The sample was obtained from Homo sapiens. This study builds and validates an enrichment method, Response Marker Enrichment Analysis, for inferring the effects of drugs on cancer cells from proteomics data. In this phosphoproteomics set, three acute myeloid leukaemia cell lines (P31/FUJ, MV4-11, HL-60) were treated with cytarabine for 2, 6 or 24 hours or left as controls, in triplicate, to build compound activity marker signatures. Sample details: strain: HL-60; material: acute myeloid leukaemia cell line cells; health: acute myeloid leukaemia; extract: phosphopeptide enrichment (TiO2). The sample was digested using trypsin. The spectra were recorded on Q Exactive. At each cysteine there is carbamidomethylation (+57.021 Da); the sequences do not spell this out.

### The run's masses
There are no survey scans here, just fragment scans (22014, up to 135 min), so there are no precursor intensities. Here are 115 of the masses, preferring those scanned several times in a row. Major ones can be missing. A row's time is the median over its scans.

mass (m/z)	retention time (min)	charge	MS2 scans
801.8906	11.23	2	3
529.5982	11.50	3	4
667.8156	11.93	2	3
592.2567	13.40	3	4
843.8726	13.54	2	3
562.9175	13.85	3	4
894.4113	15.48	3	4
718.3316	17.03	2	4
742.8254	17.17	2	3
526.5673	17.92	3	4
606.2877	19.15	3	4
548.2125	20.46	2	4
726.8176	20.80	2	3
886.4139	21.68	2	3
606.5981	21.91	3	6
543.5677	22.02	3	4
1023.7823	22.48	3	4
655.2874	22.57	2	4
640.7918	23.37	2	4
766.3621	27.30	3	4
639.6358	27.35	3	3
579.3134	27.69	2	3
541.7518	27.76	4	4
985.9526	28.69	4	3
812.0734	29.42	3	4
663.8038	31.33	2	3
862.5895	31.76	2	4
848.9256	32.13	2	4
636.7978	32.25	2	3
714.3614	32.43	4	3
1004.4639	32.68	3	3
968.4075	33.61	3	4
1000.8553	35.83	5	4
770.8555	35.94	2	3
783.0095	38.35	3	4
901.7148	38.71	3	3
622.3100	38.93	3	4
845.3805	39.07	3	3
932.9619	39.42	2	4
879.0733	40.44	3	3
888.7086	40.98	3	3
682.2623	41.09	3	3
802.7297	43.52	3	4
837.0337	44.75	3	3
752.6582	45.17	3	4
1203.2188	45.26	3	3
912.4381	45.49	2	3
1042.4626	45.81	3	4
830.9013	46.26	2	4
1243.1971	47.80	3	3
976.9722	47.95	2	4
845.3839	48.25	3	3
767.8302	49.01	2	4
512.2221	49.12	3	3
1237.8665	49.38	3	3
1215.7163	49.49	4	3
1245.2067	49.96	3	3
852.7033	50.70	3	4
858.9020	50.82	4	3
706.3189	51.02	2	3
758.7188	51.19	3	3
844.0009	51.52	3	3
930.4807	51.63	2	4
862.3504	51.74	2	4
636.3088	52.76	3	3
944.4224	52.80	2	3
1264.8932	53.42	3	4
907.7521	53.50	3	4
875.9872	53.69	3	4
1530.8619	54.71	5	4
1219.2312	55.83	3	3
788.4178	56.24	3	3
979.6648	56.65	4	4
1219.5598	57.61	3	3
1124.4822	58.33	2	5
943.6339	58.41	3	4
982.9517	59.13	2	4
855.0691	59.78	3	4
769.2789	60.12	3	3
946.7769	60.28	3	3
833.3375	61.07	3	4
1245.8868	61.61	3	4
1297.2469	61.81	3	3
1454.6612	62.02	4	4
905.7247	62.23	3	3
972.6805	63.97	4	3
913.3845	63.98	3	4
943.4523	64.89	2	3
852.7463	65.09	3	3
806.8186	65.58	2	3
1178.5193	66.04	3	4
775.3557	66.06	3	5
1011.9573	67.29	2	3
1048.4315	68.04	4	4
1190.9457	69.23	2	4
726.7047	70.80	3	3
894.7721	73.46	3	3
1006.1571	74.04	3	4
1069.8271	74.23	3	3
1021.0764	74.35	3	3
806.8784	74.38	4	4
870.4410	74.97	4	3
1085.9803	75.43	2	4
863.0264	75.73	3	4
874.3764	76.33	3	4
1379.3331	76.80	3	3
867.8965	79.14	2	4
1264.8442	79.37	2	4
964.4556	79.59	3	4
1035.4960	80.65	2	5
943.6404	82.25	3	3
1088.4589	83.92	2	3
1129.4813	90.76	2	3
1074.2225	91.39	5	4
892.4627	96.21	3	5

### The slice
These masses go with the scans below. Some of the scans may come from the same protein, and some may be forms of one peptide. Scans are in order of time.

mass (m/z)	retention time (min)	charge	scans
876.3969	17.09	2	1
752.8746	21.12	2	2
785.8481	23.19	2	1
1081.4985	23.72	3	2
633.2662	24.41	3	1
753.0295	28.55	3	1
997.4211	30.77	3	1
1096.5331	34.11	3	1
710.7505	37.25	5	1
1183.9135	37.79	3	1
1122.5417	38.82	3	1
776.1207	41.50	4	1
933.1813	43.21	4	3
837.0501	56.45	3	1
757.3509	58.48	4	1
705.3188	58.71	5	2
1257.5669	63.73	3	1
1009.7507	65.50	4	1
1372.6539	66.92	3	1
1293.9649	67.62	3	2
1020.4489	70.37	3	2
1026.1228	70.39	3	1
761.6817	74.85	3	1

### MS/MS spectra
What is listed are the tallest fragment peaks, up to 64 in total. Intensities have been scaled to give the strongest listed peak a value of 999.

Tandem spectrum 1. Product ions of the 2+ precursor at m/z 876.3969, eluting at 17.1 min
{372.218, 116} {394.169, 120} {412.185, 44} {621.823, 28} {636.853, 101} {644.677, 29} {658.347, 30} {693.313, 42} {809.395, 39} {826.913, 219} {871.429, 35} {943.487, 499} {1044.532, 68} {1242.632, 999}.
Assignments: 372.218 -> y3, 412.185 -> b5-H3PO4, 621.823 -> y12^2, 658.347 -> y6, 943.487 -> y9, 1044.532 -> y10, 1242.632 -> y12
Ranking: {"S[+79.9663]PGSTPTTPTSSQAPQK": "60%", "SPGST[+79.9663]PTTPTSSQAPQK": "20%", "SPGS[+79.9663]TPTTPTSSQAPQK": "10%"}
Too few site-determining ions to place the modification firmly.
Source protein: Nuclear pore complex protein Nup214 (NUP214, P35658)

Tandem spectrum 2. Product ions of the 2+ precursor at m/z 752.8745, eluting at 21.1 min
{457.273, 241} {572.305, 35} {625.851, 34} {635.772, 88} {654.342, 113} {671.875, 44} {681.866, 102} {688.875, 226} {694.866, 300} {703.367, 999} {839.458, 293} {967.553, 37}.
Assignments: 457.273 -> y5, 572.305 -> y6, 625.851 -> y13^2, 654.342 -> y7-NH3, 839.458 -> y9, 967.553 -> y10
Ranking: {"SS[+79.9663]PSVKPAVDPAAAK": "55%", "S[+79.9663]SPSVKPAVDPAAAK": "20%", "SSPS[+79.9663]VKPAVDPAAAK": "10%"}
Too few site-determining ions to place the modification firmly.
Source protein: Anamorsin (CIAPIN1, Q6FI81)

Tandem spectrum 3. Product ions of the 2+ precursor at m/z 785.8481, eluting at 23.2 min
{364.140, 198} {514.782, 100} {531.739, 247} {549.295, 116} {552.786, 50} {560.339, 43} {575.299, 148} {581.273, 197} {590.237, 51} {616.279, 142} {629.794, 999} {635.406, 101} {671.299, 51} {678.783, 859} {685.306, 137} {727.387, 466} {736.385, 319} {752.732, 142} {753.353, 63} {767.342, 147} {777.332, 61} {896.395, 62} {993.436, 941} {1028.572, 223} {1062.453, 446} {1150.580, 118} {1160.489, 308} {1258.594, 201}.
Assignments: 531.739 -> y10-H3PO4^2, 581.273 -> y11-H3PO4^2, 629.794 -> y12-H3PO4^2, 678.783 -> y12^2, 767.342 -> y7, 777.332 -> precursor-NH3^2, 896.395 -> y8, 993.436 -> y9, 1062.453 -> y10-H3PO4, 1258.594 -> y12-H3PO4
Ranking: {"LTPVS[+79.9663]PESSSTEEK": "90%"}
Source protein: Sequestosome-1 (SQSTM1, Q13501)

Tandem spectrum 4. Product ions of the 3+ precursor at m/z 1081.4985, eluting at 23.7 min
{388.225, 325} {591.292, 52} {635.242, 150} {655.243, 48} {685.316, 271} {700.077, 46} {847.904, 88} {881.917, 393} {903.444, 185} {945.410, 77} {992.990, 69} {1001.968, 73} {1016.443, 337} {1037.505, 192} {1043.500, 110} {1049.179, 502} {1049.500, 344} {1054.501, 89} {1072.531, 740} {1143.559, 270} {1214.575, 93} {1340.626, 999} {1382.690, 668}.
Assignments: 388.225 -> y4, 881.917 -> b16-H3PO4^2, 945.410 -> b8, 1016.443 -> b9, 1054.501 -> y11-H2O, 1072.531 -> y11, 1143.559 -> y12, 1340.626 -> b12, 1382.690 -> y15
Ranking: {"[+42.0106]-MEEGGRDKAPVQPQQS[+79.9663]PAAAPGGTDEKPSGK": "60%"}
Source protein: 26S proteasome non-ATPase regulatory subunit 2 (PSMD2, Q13200), if the peptide is right

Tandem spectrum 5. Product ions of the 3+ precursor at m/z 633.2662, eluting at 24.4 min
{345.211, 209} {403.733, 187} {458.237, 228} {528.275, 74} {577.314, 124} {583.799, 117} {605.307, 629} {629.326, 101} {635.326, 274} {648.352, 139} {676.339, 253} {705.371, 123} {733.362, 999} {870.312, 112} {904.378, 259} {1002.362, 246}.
Assignments: 345.211 -> y3, 458.237 -> b4, 528.275 -> y5-H3PO4, 577.314 -> a5, 605.307 -> b5, 629.326 -> y6-H3PO4, 676.339 -> b6, 705.371 -> a7, 733.362 -> b7, 870.312 -> y7-NH3, 904.378 -> y8-H3PO4, 1002.362 -> y8
Ranking: {"RAETFAGYDCTNS[+79.9663]PTK": "90%", "RAETFAGYDCT[+79.9663]NSPTK": "5%"}
Too few site-determining ions to place the modification firmly.
Source protein: Rho guanine nucleotide exchange factor 18 (ARHGEF18, Q6ZSZ5)

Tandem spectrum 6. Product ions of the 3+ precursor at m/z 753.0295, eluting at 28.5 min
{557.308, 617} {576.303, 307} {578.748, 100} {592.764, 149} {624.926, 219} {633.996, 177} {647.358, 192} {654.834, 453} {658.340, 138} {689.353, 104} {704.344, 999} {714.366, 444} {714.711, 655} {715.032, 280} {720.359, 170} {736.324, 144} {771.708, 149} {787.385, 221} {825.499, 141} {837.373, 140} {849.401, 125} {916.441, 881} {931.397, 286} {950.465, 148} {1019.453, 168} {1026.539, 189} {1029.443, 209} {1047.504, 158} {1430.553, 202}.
Assignments: 557.308 -> y6, 658.340 -> y7, 720.359 -> precursor-H3PO4^3, 787.385 -> y8, 916.441 -> y9, 1026.539 -> y10-H2O
Ranking: {"ELQSKEFLS[+79.9663]AKEETPGAGQK": "30%", "ELQS[+79.9663]KEFLSAKEETPGAGQK": "25%"}
Too few site-determining ions to place the modification firmly.
Source protein: Equilibrative nucleobase transporter 1 (SLC43A3, Q8NBI5), if the peptide is right

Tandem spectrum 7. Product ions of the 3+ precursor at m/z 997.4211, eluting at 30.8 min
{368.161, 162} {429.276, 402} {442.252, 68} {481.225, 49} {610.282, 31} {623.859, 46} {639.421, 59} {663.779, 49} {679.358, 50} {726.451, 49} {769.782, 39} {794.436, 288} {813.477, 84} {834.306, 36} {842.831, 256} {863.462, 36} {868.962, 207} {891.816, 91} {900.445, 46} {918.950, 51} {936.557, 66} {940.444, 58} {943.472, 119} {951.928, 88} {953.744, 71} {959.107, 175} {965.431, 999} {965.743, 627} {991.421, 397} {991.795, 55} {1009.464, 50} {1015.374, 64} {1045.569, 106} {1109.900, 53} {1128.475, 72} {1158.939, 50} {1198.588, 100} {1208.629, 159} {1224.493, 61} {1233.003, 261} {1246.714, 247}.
Assignments: 429.276 -> y4, 639.421 -> y6, 663.779 -> b12-H3PO4^2, 726.451 -> y7, 769.782 -> b13^2, 813.477 -> y8, 834.306 -> b14^2, 842.831 -> b15-H3PO4^2, 891.816 -> b15^2, 991.421 -> b9, 1015.374 -> b17-NH3^2, 1045.569 -> y10, 1128.475 -> b10, 1208.629 -> y11
Ranking: {"GRLDSSEMDHS[+79.9663]ENEDYTMSSPLPGKK": "90%"}
Source protein: Sister chromatid cohesion protein PDS5 homolog B (PDS5B, Q9NTI5)

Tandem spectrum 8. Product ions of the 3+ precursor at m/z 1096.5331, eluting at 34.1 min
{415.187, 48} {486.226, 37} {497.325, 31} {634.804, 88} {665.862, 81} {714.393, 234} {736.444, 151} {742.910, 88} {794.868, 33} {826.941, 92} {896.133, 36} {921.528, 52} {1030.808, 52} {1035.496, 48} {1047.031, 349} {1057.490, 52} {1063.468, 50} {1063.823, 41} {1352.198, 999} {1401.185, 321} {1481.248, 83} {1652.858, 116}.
Assignments: 415.187 -> b4, 486.226 -> b5, 497.325 -> y4, 665.862 -> y13^2, 714.393 -> y14^2, 736.444 -> y7, 742.910 -> y15^2, 826.941 -> y17^2, 921.528 -> y9, 1352.198 -> y27-H3PO4^2, 1401.185 -> y27^2, 1652.858 -> y17
Ranking: {"DLADAPAEELQEKGS[+79.9663]PAGPPPSQGQPAARPPK picked at isotope +1": "90%"}
Source protein: Protein cramped-like (CRAMP1, Q96RY5)

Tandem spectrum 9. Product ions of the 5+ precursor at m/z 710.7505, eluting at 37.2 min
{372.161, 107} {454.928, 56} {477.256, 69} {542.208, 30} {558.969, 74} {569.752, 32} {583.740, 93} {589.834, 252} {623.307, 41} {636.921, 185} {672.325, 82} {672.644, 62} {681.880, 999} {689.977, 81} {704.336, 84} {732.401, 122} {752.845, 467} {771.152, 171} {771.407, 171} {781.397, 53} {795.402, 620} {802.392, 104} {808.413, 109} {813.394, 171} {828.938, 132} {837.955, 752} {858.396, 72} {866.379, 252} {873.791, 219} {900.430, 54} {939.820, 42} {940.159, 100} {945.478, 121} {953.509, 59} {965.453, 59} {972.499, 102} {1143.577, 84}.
Assignments: 372.161 -> b3, 454.928 -> y12^3, 477.256 -> y8^2, 558.969 -> y15^3, 589.834 -> y10^2, 681.880 -> y12^2, 732.401 -> y13^2, 808.413 -> y22^3, 828.938 -> y15-H2O^2, 837.955 -> y15^2, 873.791 -> y24^3, 939.820 -> y26^3, 940.159 -> y26^3+i, 953.509 -> y8
Ranking: {"WGQPPS[+79.9663]PTPVPRPPDADPNTPSPKPLEGRPER": "55%", "WGQPPSPT[+79.9663]PVPRPPDADPNTPSPKPLEGRPER": "35%"}
Too few site-determining ions to place the modification firmly.
Source protein: Chromodomain-helicase-DNA-binding protein 4 (CHD4, Q14839)

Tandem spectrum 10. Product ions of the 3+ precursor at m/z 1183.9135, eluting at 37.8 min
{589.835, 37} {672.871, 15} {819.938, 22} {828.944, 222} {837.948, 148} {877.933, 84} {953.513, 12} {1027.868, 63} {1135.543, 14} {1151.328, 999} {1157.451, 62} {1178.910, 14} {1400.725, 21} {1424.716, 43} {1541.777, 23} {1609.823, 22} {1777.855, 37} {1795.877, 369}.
Assignments: 589.835 -> y10^2, 672.871 -> y12-H3PO4^2, 828.944 -> y15-H3PO4^2, 877.933 -> y15^2, 953.513 -> y8, 1424.716 -> y12-H2O, 1609.823 -> b15, 1777.855 -> b17-H2O, 1795.877 -> b17
Ranking: {"WGQPPSPTPVPRPPDADPNTPS[+79.9663]PKPLEGRPER": "55%"}
Source protein: Chromodomain-helicase-DNA-binding protein 4 (CHD4, Q14839), if the peptide is right

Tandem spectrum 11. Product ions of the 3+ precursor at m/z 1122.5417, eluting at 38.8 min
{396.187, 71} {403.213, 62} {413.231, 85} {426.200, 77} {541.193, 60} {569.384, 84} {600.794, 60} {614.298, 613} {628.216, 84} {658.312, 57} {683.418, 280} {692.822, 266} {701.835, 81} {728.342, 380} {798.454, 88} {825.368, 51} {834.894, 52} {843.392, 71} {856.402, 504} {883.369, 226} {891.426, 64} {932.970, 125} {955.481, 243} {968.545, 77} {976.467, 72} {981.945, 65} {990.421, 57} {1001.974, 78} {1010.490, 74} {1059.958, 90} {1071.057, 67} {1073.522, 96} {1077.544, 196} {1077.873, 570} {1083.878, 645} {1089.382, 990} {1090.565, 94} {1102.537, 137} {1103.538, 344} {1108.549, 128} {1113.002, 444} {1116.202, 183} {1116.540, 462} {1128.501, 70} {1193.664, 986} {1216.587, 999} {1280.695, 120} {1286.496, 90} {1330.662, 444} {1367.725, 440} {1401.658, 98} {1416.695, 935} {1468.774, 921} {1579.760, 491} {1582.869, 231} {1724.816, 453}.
Assignments: 413.231 -> b3, 569.384 -> y5, 614.298 -> b11-H2O^2, 658.312 -> b12-NH3^2, 683.418 -> y6, 798.454 -> y7, 883.369 -> b16-NH3^2, 968.545 -> y9, 990.421 -> b18-NH3^2, 1108.549 -> b10, 1116.202 -> precursor-NH3^3, 1116.540 -> precursor-NH3^3+i, 1193.664 -> y11, 1280.695 -> y12, 1367.725 -> y13, 1401.658 -> b13-H3PO4, 1468.774 -> y14
Ranking: {"QRQPPGTQQSHSS[+79.9663]PGEITSSPQGLDNPALLR picked at isotope +2": "60%", "QRQPPGTQQSHS[+79.9663]SPGEITSSPQGLDNPALLR picked at isotope +2": "15%", "QRQPPGTQQS[+79.9663]HSSPGEITSSPQGLDNPALLR picked at isotope +2": "5%"}
Too few site-determining ions to place the modification firmly.
Source protein: Protein DDI1 homolog 2 (DDI2, Q5TDH0)

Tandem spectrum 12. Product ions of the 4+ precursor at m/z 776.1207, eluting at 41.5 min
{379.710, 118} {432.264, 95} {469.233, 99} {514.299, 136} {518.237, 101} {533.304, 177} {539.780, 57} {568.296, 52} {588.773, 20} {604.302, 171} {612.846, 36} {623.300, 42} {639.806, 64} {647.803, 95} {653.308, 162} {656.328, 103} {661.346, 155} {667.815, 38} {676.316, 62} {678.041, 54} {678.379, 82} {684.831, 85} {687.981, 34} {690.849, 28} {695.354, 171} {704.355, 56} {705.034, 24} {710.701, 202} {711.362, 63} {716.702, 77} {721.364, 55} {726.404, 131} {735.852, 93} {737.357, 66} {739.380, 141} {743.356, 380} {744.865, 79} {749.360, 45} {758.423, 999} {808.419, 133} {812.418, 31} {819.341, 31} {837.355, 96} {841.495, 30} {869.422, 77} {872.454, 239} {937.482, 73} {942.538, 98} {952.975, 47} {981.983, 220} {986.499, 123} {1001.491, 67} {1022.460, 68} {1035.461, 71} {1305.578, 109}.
Assignments: 379.710 -> y7^2, 432.264 -> y4, 469.233 -> int(PEIE), 533.304 -> y5, 539.780 -> b11-H3PO4^2, 588.773 -> b11^2, 604.302 -> b12-H3PO4^2, 647.803 -> y12-NH3^2, 656.328 -> y12^2, 676.316 -> y13-NH3^2, 684.831 -> y13^2, 704.355 -> b14-H3PO4^2, 739.380 -> b8-H3PO4, 749.360 -> y14^2, 758.423 -> y7, 819.341 -> b8-H2O, 837.355 -> b8, 872.454 -> y8, 986.499 -> y9, 1305.578 -> b12
Ranking: {"S[+79.9663]PGSNSKVPEIEVTVEGPNNNNPQTSAVR": "45%", "SPGSNS[+79.9663]KVPEIEVTVEGPNNNNPQTSAVR": "20%", "SPGS[+79.9663]NSKVPEIEVTVEGPNNNNPQTSAVR": "20%"}
Too few site-determining ions to place the modification firmly.
Source protein: General transcription factor II-I (GTF2I, P78347)

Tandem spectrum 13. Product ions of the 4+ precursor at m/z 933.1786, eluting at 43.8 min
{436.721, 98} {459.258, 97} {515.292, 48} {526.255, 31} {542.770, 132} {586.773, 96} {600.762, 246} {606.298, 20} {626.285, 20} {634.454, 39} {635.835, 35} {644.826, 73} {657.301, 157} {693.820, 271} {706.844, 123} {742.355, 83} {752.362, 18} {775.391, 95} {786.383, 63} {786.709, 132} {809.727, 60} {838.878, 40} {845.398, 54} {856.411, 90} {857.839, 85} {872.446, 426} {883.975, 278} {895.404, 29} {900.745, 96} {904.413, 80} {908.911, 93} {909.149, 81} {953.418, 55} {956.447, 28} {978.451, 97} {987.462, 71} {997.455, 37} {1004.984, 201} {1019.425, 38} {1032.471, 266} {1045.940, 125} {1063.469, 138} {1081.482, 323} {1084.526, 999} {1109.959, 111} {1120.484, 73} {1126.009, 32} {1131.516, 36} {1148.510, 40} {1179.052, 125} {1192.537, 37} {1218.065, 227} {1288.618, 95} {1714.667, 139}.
Assignments: 436.721 -> y9^2, 459.258 -> y5, 542.770 -> y11^2, 775.391 -> y8, 872.446 -> y9, 953.418 -> b26^3, 987.462 -> y10, 1032.471 -> y30^3, 1045.940 -> b18^2, 1081.482 -> b19^2, 1084.526 -> y11, 1218.065 -> b23-H3PO4^2
Ranking: {"KYTLENKEEGSLS[+79.9663]DTEADAVSGQLPDPTTNPSAGK": "30%", "KYTLENKEEGS[+79.9663]LSDTEADAVSGQLPDPTTNPSAGK": "25%", "KYTLENKEEGSLSDT[+79.9663]EADAVSGQLPDPTTNPSAGK": "15%", "KYT[+79.9663]LENKEEGSLSDTEADAVSGQLPDPTTNPSAGK": "10%"}
Too few site-determining ions to place the modification firmly.
Source protein: Leucine-rich repeat-containing protein 47 (LRRC47, Q8N1G4)

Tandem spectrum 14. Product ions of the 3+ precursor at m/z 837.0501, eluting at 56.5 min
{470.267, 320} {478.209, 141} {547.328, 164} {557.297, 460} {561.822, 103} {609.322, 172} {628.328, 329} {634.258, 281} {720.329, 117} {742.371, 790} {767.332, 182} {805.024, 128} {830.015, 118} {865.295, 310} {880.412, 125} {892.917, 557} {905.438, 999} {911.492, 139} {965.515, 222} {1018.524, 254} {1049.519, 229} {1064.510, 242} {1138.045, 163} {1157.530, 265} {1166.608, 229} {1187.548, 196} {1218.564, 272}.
Assignments: 470.267 -> y4, 557.297 -> y5, 609.322 -> b6-H2O, 628.328 -> y6, 742.371 -> y7, 892.917 -> y16-H3PO4^2, 905.438 -> y8, 1018.524 -> y9
Ranking: {"LSEPSLPIEDS[+79.9663]QDLYNASPEPK": "70%", "LSEPS[+79.9663]LPIEDSQDLYNASPEPK": "10%", "LS[+79.9663]EPSLPIEDSQDLYNASPEPK": "5%"}
Too few site-determining ions to place the modification firmly.
Source protein: Claspin (CLSPN, Q9HAW4)

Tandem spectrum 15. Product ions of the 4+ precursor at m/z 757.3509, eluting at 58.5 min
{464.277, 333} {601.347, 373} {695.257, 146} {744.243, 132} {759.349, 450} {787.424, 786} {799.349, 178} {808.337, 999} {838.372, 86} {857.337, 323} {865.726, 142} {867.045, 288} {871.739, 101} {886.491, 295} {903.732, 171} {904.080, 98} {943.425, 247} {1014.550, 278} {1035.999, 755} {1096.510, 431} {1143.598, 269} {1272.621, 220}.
Assignments: 601.347 -> y5, 787.424 -> y6, 886.491 -> y7, 1014.550 -> y8, 1035.999 -> y17^2, 1143.598 -> y9, 1272.621 -> y10
Ranking: {"SLVESVSSS[+79.9663]PNKESNEEEQVWHFLGK": "35%", "SLVES[+79.9663]VSSSPNKESNEEEQVWHFLGK": "20%", "SLVESVS[+79.9663]SSPNKESNEEEQVWHFLGK": "15%", "S[+79.9663]LVESVSSSPNKESNEEEQVWHFLGK": "15%"}
Too few site-determining ions to place the modification firmly.
Source protein: Inorganic pyrophosphatase 2, mitochondrial (PPA2, Q9H2U2), if the peptide is right

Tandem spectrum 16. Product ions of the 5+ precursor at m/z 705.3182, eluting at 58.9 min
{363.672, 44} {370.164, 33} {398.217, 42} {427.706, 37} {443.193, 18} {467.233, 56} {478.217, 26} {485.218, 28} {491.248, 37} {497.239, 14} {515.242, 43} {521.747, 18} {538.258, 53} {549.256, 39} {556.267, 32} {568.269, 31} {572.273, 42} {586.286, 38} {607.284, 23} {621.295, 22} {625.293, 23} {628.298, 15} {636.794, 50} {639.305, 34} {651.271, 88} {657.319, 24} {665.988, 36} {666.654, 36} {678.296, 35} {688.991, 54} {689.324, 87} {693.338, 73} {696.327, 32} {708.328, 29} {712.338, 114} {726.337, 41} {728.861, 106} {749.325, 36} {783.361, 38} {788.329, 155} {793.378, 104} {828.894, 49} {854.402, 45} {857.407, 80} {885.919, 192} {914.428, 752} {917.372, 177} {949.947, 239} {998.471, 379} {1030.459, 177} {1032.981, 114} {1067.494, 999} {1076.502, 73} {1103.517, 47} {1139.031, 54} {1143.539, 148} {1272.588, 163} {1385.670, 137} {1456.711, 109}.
Assignments: 497.239 -> b6-H2O, 515.242 -> b6, 568.269 -> b7-H2O, 572.273 -> y9^2, 586.286 -> b7, 636.794 -> y10^2, 639.305 -> b8-H2O, 651.271 -> y5, 657.319 -> b8, 665.988 -> y19^3, 693.338 -> y11^2, 726.337 -> b9-H2O, 728.861 -> y12^2, 788.329 -> y6, 793.378 -> y13^2, 828.894 -> y14^2, 857.407 -> y15^2, 885.919 -> y16^2, 914.428 -> y17^2, 917.372 -> y7, 949.947 -> y18^2, 998.471 -> y19^2, 1030.459 -> y8, 1032.981 -> y20-H3PO4^2, 1076.502 -> y21-H3PO4^2, 1143.539 -> y9, 1272.588 -> y10, 1385.670 -> y11, 1456.711 -> y12
Ranking: {"STAPSAAASASASAAASS[+79.9663]PAGGGAEALELLEHCGVCR": "75%", "STAPSAAAS[+79.9663]ASASAAASSPAGGGAEALELLEHCGVCR": "5%", "STAPSAAASAS[+79.9663]ASAAASSPAGGGAEALELLEHCGVCR": "5%", "STAPSAAASASAS[+79.9663]AAASSPAGGGAEALELLEHCGVCR": "5%"}
Too few site-determining ions to place the modification firmly.
Source protein: Transcription intermediary factor 1-beta (TRIM28, Q13263)

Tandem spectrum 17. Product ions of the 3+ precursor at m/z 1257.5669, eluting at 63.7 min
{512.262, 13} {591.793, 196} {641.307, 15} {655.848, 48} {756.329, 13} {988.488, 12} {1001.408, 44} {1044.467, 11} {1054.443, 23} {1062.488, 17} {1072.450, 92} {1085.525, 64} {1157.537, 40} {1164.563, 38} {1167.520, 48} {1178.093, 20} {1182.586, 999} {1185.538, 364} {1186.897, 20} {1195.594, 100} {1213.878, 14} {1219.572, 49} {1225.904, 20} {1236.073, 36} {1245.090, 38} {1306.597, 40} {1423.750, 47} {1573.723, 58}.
Assignments: 512.262 -> b4, 591.793 -> y12^2, 641.307 -> b5, 655.848 -> y13^2, 756.329 -> b6, 988.488 -> y10, 1001.408 -> b8, 1054.443 -> b9-H2O, 1072.450 -> b9, 1085.525 -> y11, 1157.537 -> a10, 1164.563 -> y12-H2O, 1167.520 -> b10-H2O, 1182.586 -> y12, 1185.538 -> b10, 1423.750 -> y14
Ranking: {"HNLFEDNMALPS[+79.9663]ESVSS[+79.9663]LTDLKPPTGSNQASPAR": "10%", "HNLFEDNMALPS[+79.9663]ESVS[+79.9663]SLTDLKPPTGSNQASPAR": "10%", "HNLFEDNMALPSES[+79.9663]VSS[+79.9663]LTDLKPPTGSNQASPAR": "10%", "HNLFEDNMALPSES[+79.9663]VS[+79.9663]SLTDLKPPTGSNQASPAR": "10%"}
Too few site-determining ions to place the modification firmly.
Source protein: Protein Niban 1 (NIBAN1, Q9BZQ8), if the peptide is right

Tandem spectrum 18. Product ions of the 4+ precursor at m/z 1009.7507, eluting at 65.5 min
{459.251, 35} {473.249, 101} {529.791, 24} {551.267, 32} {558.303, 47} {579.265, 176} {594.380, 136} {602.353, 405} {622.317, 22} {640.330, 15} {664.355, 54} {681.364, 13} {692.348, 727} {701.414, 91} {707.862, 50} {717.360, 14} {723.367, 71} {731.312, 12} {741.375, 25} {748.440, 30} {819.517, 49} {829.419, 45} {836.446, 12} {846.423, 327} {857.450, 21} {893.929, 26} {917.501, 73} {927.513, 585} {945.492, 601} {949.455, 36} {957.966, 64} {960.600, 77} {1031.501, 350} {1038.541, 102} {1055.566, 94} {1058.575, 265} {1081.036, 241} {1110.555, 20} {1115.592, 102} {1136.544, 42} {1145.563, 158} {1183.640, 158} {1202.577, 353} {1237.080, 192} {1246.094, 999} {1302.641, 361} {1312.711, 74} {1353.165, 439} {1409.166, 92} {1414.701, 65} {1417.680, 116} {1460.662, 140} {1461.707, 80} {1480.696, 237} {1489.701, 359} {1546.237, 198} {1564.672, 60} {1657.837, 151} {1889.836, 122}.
Assignments: 473.249 -> b9^2, 529.791 -> b10^2, 551.267 -> a5, 558.303 -> b11^2, 579.265 -> b5, 602.353 -> y6, 664.355 -> a6, 692.348 -> b6, 701.414 -> y7, 707.862 -> b14-H2O^2, 748.440 -> b8-H3PO4, 829.419 -> y15^2, 846.423 -> b8, 917.501 -> a9, 927.513 -> y9, 945.492 -> b9, 949.455 -> y17-NH3^2, 957.966 -> y17^2, 960.600 -> b10-H3PO4, 1031.501 -> y18^2, 1038.541 -> y10-NH3, 1055.566 -> y10, 1058.575 -> b10, 1081.036 -> y19^2, 1115.592 -> b11, 1136.544 -> y20-H2O^2, 1145.563 -> y20^2, 1202.577 -> y21^2, 1237.080 -> y22-H2O^2, 1246.094 -> y22^2, 1302.641 -> y23^2, 1312.711 -> y12, 1353.165 -> y24^2, 1409.166 -> y25-NH3^2, 1414.701 -> b14-H2O, 1417.680 -> y25^2, 1480.696 -> y27-H2O^2, 1489.701 -> y27^2, 1546.237 -> y28^2, 1657.837 -> y15
Ranking: {"RAS[+79.9663]AILPGVLGSETLSNEVFQESEEEKQPEVPSSLAK": "99%"}
Source protein: Protein Niban 1 (NIBAN1, Q9BZQ8)

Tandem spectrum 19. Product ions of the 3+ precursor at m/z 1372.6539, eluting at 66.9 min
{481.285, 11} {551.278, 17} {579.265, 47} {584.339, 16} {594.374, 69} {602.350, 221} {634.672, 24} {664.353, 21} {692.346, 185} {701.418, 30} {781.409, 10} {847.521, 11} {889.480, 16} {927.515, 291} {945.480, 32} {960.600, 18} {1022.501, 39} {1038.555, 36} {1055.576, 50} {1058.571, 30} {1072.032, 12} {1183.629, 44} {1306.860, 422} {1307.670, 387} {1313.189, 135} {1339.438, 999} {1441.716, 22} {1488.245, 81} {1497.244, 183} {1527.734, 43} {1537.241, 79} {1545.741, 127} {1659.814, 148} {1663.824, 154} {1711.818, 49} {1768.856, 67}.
Against scan 18, the neutral mass is about 79.97 Da heavier. The peaks in common include scan 18's b5, b6, b9, b10, y6, y7, y9 and y10.
Assignments: 481.285 -> b5-H3PO4, 579.265 -> b5, 584.339 -> y6-H2O, 594.374 -> b6-H3PO4, 602.350 -> y6, 664.353 -> a6, 692.346 -> b6, 701.418 -> y7, 847.521 -> b9-H3PO4, 889.480 -> b18-H3PO4^2, 927.515 -> y9, 945.480 -> b9, 960.600 -> b10-H3PO4, 1022.501 -> y18-H3PO4^2, 1038.555 -> y10-NH3, 1055.576 -> y10, 1058.571 -> b10, 1072.032 -> y19-H3PO4^2, 1537.241 -> y28-H3PO4^2, 1663.824 -> y31-H3PO4^2, 1768.856 -> y16-H3PO4
Ranking: {"RAS[+79.9663]AILPGVLGSETLSNEVFQES[+79.9663]EEEKQPEVPSSLAK": "85%"}
Source protein: Protein Niban 1 (NIBAN1, Q9BZQ8)

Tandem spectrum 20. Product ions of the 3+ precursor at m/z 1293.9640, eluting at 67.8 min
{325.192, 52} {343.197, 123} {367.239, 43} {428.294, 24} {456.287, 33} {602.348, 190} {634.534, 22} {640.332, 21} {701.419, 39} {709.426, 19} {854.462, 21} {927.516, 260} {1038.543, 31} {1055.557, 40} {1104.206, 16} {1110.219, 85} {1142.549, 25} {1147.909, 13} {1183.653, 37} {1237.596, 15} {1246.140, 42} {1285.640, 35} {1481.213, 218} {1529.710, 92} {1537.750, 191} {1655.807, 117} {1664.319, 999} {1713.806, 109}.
Assignments: 325.192 -> b4-H2O, 343.197 -> b4, 456.287 -> b5, 602.348 -> y6, 701.419 -> y7, 709.426 -> b8, 927.516 -> y9, 1038.543 -> y10-NH3, 1055.557 -> y10, 1183.653 -> y11, 1529.710 -> y27^2
Ranking: {"ASAILPGVLGSETLSNEVFQES[+79.9663]EEEKQPEVPSSLAK": "30%", "ASAILPGVLGSETLS[+79.9663]NEVFQESEEEKQPEVPSSLAK": "25%", "ASAILPGVLGS[+79.9663]ETLSNEVFQESEEEKQPEVPSSLAK": "20%", "ASAILPGVLGSET[+79.9663]LSNEVFQESEEEKQPEVPSSLAK": "15%"}
Too few site-determining ions to place the modification firmly.
Source protein: Protein Niban 1 (NIBAN1, Q9BZQ8)

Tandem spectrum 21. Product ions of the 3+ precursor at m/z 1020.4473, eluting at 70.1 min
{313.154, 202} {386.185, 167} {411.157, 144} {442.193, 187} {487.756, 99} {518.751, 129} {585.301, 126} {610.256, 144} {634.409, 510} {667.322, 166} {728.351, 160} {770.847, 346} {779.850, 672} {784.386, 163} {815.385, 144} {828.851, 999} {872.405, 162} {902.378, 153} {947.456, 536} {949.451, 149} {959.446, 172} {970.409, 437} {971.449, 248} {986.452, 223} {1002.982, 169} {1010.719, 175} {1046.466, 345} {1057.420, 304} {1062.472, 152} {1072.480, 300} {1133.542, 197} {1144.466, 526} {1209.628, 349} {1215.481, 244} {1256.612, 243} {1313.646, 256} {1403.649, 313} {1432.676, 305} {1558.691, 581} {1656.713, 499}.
Assignments: 313.154 -> int(PGTG), 386.185 -> b3, 411.157 -> y3, 442.193 -> int(PGTGE), 610.256 -> y5, 728.351 -> y7-H3PO4, 779.850 -> y17-H3PO4^2, 784.386 -> b7, 815.385 -> y8-H3PO4, 828.851 -> y17^2, 872.405 -> y9-H3PO4, 902.378 -> y18^2, 959.446 -> y10-H3PO4, 1046.466 -> y11-H3PO4, 1057.420 -> y10, 1072.480 -> b9, 1144.466 -> y11, 1215.481 -> y12, 1256.612 -> b11, 1403.649 -> b12, 1558.691 -> y17-H3PO4
Ranking: {"QAWMGPICQLAFPGTGEASSGSTDAQS[+79.9663]PK": "85%"}
Source protein: Docking protein 3 (DOK3, Q7L591)

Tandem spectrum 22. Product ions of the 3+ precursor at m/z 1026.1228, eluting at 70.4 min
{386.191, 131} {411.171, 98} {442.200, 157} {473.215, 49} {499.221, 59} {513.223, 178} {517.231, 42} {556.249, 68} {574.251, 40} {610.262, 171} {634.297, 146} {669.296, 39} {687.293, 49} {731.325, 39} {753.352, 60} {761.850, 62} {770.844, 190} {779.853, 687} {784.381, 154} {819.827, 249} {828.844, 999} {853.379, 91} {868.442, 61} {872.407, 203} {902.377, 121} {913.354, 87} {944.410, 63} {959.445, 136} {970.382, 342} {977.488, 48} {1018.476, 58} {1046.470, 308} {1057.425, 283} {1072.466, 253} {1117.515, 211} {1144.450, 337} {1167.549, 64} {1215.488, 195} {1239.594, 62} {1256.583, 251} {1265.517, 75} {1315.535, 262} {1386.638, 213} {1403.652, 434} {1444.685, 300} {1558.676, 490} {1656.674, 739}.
Assignments: 411.171 -> y3, 473.215 -> int(CQLA), 610.262 -> y5, 687.293 -> b6, 731.325 -> y16-H3PO4^2, 779.853 -> y17-H3PO4^2, 819.827 -> y17-H2O^2, 828.844 -> y17^2, 853.379 -> y18-H3PO4^2, 872.407 -> y9-H3PO4, 902.377 -> y18^2, 913.354 -> y8, 959.445 -> y10-H3PO4, 970.382 -> y9, 1046.470 -> y11-H3PO4, 1057.425 -> y10, 1117.515 -> y12-H3PO4, 1144.450 -> y11, 1215.488 -> y12, 1558.676 -> y17-H3PO4, 1656.674 -> y17
Ranking: {"QAWM[+15.9949]GPICQLAFPGTGEASSGSTDAQS[+79.9663]PK picked at isotope +1": "65%", "QAWMGPICQLAFP[+15.9949]GTGEASSGSTDAQS[+79.9663]PK picked at isotope +1": "20%"}
Too few site-determining ions to place the modification firmly.
Source protein: Docking protein 3 (DOK3, Q7L591)

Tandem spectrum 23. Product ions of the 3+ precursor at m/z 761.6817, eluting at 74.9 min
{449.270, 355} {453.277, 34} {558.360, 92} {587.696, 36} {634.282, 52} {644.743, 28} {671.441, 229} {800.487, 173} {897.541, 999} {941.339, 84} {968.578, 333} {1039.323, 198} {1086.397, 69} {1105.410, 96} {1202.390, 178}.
Assignments: 449.270 -> y7^2, 671.441 -> y5, 800.487 -> y6, 897.541 -> y7
Ranking: {"SM[+15.9949]SYYETVLDT[+79.9663]PEIQRVR": "20%", "S[+79.9663]M[+15.9949]SYYETVLDTPEIQRVR": "15%", "SM[+15.9949]S[+79.9663]YYETVLDTPEIQRVR": "10%"}
Too few site-determining ions to place the modification firmly.
Source protein: Nebulin (NEB, P20929), if the peptide is right

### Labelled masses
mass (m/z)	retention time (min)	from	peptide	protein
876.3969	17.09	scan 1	S[+79.9663]PGSTPTTPTSSQAPQK (site uncertain)	NUP214
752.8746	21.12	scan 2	SS[+79.9663]PSVKPAVDPAAAK (site uncertain)	CIAPIN1
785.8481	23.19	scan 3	LTPVS[+79.9663]PESSSTEEK	SQSTM1
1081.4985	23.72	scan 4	[+42.0106]-MEEGGRDKAPVQPQQS[+79.9663]PAAAPGGTDEKPSGK (uncertain)	PSMD2, if the peptide is right
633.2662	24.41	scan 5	RAETFAGYDCTNS[+79.9663]PTK (site uncertain)	ARHGEF18
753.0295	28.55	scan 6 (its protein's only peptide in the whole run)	ELQSKEFLS[+79.9663]AKEETPGAGQK (only a guess)	SLC43A3, if the peptide is right (rests on one peptide)
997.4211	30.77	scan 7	GRLDSSEMDHS[+79.9663]ENEDYTMSSPLPGKK	PDS5B
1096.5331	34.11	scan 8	DLADAPAEELQEKGS[+79.9663]PAGPPPSQGQPAARPPK picked at isotope +1	CRAMP1
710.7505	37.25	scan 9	WGQPPS[+79.9663]PTPVPRPPDADPNTPSPKPLEGRPER (site uncertain)	CHD4
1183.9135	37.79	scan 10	WGQPPSPTPVPRPPDADPNTPS[+79.9663]PKPLEGRPER (uncertain)	CHD4, if the peptide is right
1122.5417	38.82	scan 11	QRQPPGTQQSHSS[+79.9663]PGEITSSPQGLDNPALLR picked at isotope +2 (site uncertain)	DDI2
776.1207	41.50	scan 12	S[+79.9663]PGSNSKVPEIEVTVEGPNNNNPQTSAVR (site uncertain)	GTF2I
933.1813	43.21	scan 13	KYTLENKEEGSLS[+79.9663]DTEADAVSGQLPDPTTNPSAGK (site uncertain)	LRRC47
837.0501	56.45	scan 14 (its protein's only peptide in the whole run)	LSEPSLPIEDS[+79.9663]QDLYNASPEPK (site uncertain)	CLSPN (rests on one peptide)
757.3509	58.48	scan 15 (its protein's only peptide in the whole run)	SLVESVSSS[+79.9663]PNKESNEEEQVWHFLGK (only a guess)	PPA2, if the peptide is right (rests on one peptide)
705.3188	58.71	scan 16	STAPSAAASASASAAASS[+79.9663]PAGGGAEALELLEHCGVCR (site uncertain)	TRIM28
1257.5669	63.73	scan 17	HNLFEDNMALPS[+79.9663]ESVSS[+79.9663]LTDLKPPTGSNQASPAR (only a guess)	NIBAN1, if the peptide is right
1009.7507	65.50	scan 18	RAS[+79.9663]AILPGVLGSETLSNEVFQESEEEKQPEVPSSLAK	NIBAN1
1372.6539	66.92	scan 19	RAS[+79.9663]AILPGVLGSETLSNEVFQES[+79.9663]EEEKQPEVPSSLAK	NIBAN1
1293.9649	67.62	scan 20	ASAILPGVLGSETLSNEVFQES[+79.9663]EEEKQPEVPSSLAK (site uncertain)	NIBAN1
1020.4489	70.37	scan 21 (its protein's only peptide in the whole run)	QAWMGPICQLAFPGTGEASSGSTDAQS[+79.9663]PK	DOK3 (rests on one peptide)
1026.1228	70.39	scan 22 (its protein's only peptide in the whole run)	QAWM[+15.9949]GPICQLAFPGTGEASSGSTDAQS[+79.9663]PK picked at isotope +1 (site uncertain)	DOK3 (rests on one peptide)
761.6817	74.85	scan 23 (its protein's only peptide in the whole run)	SM[+15.9949]SYYETVLDT[+79.9663]PEIQRVR (only a guess)	NEB, if the peptide is right (rests on one peptide)

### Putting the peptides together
- Scans 18, 19 and 20: 2 peptides of Protein Niban 1 (NIBAN1, Q9BZQ8). These scans cover residues 600-636 of its 928 residues. Scan 17 may belong here too.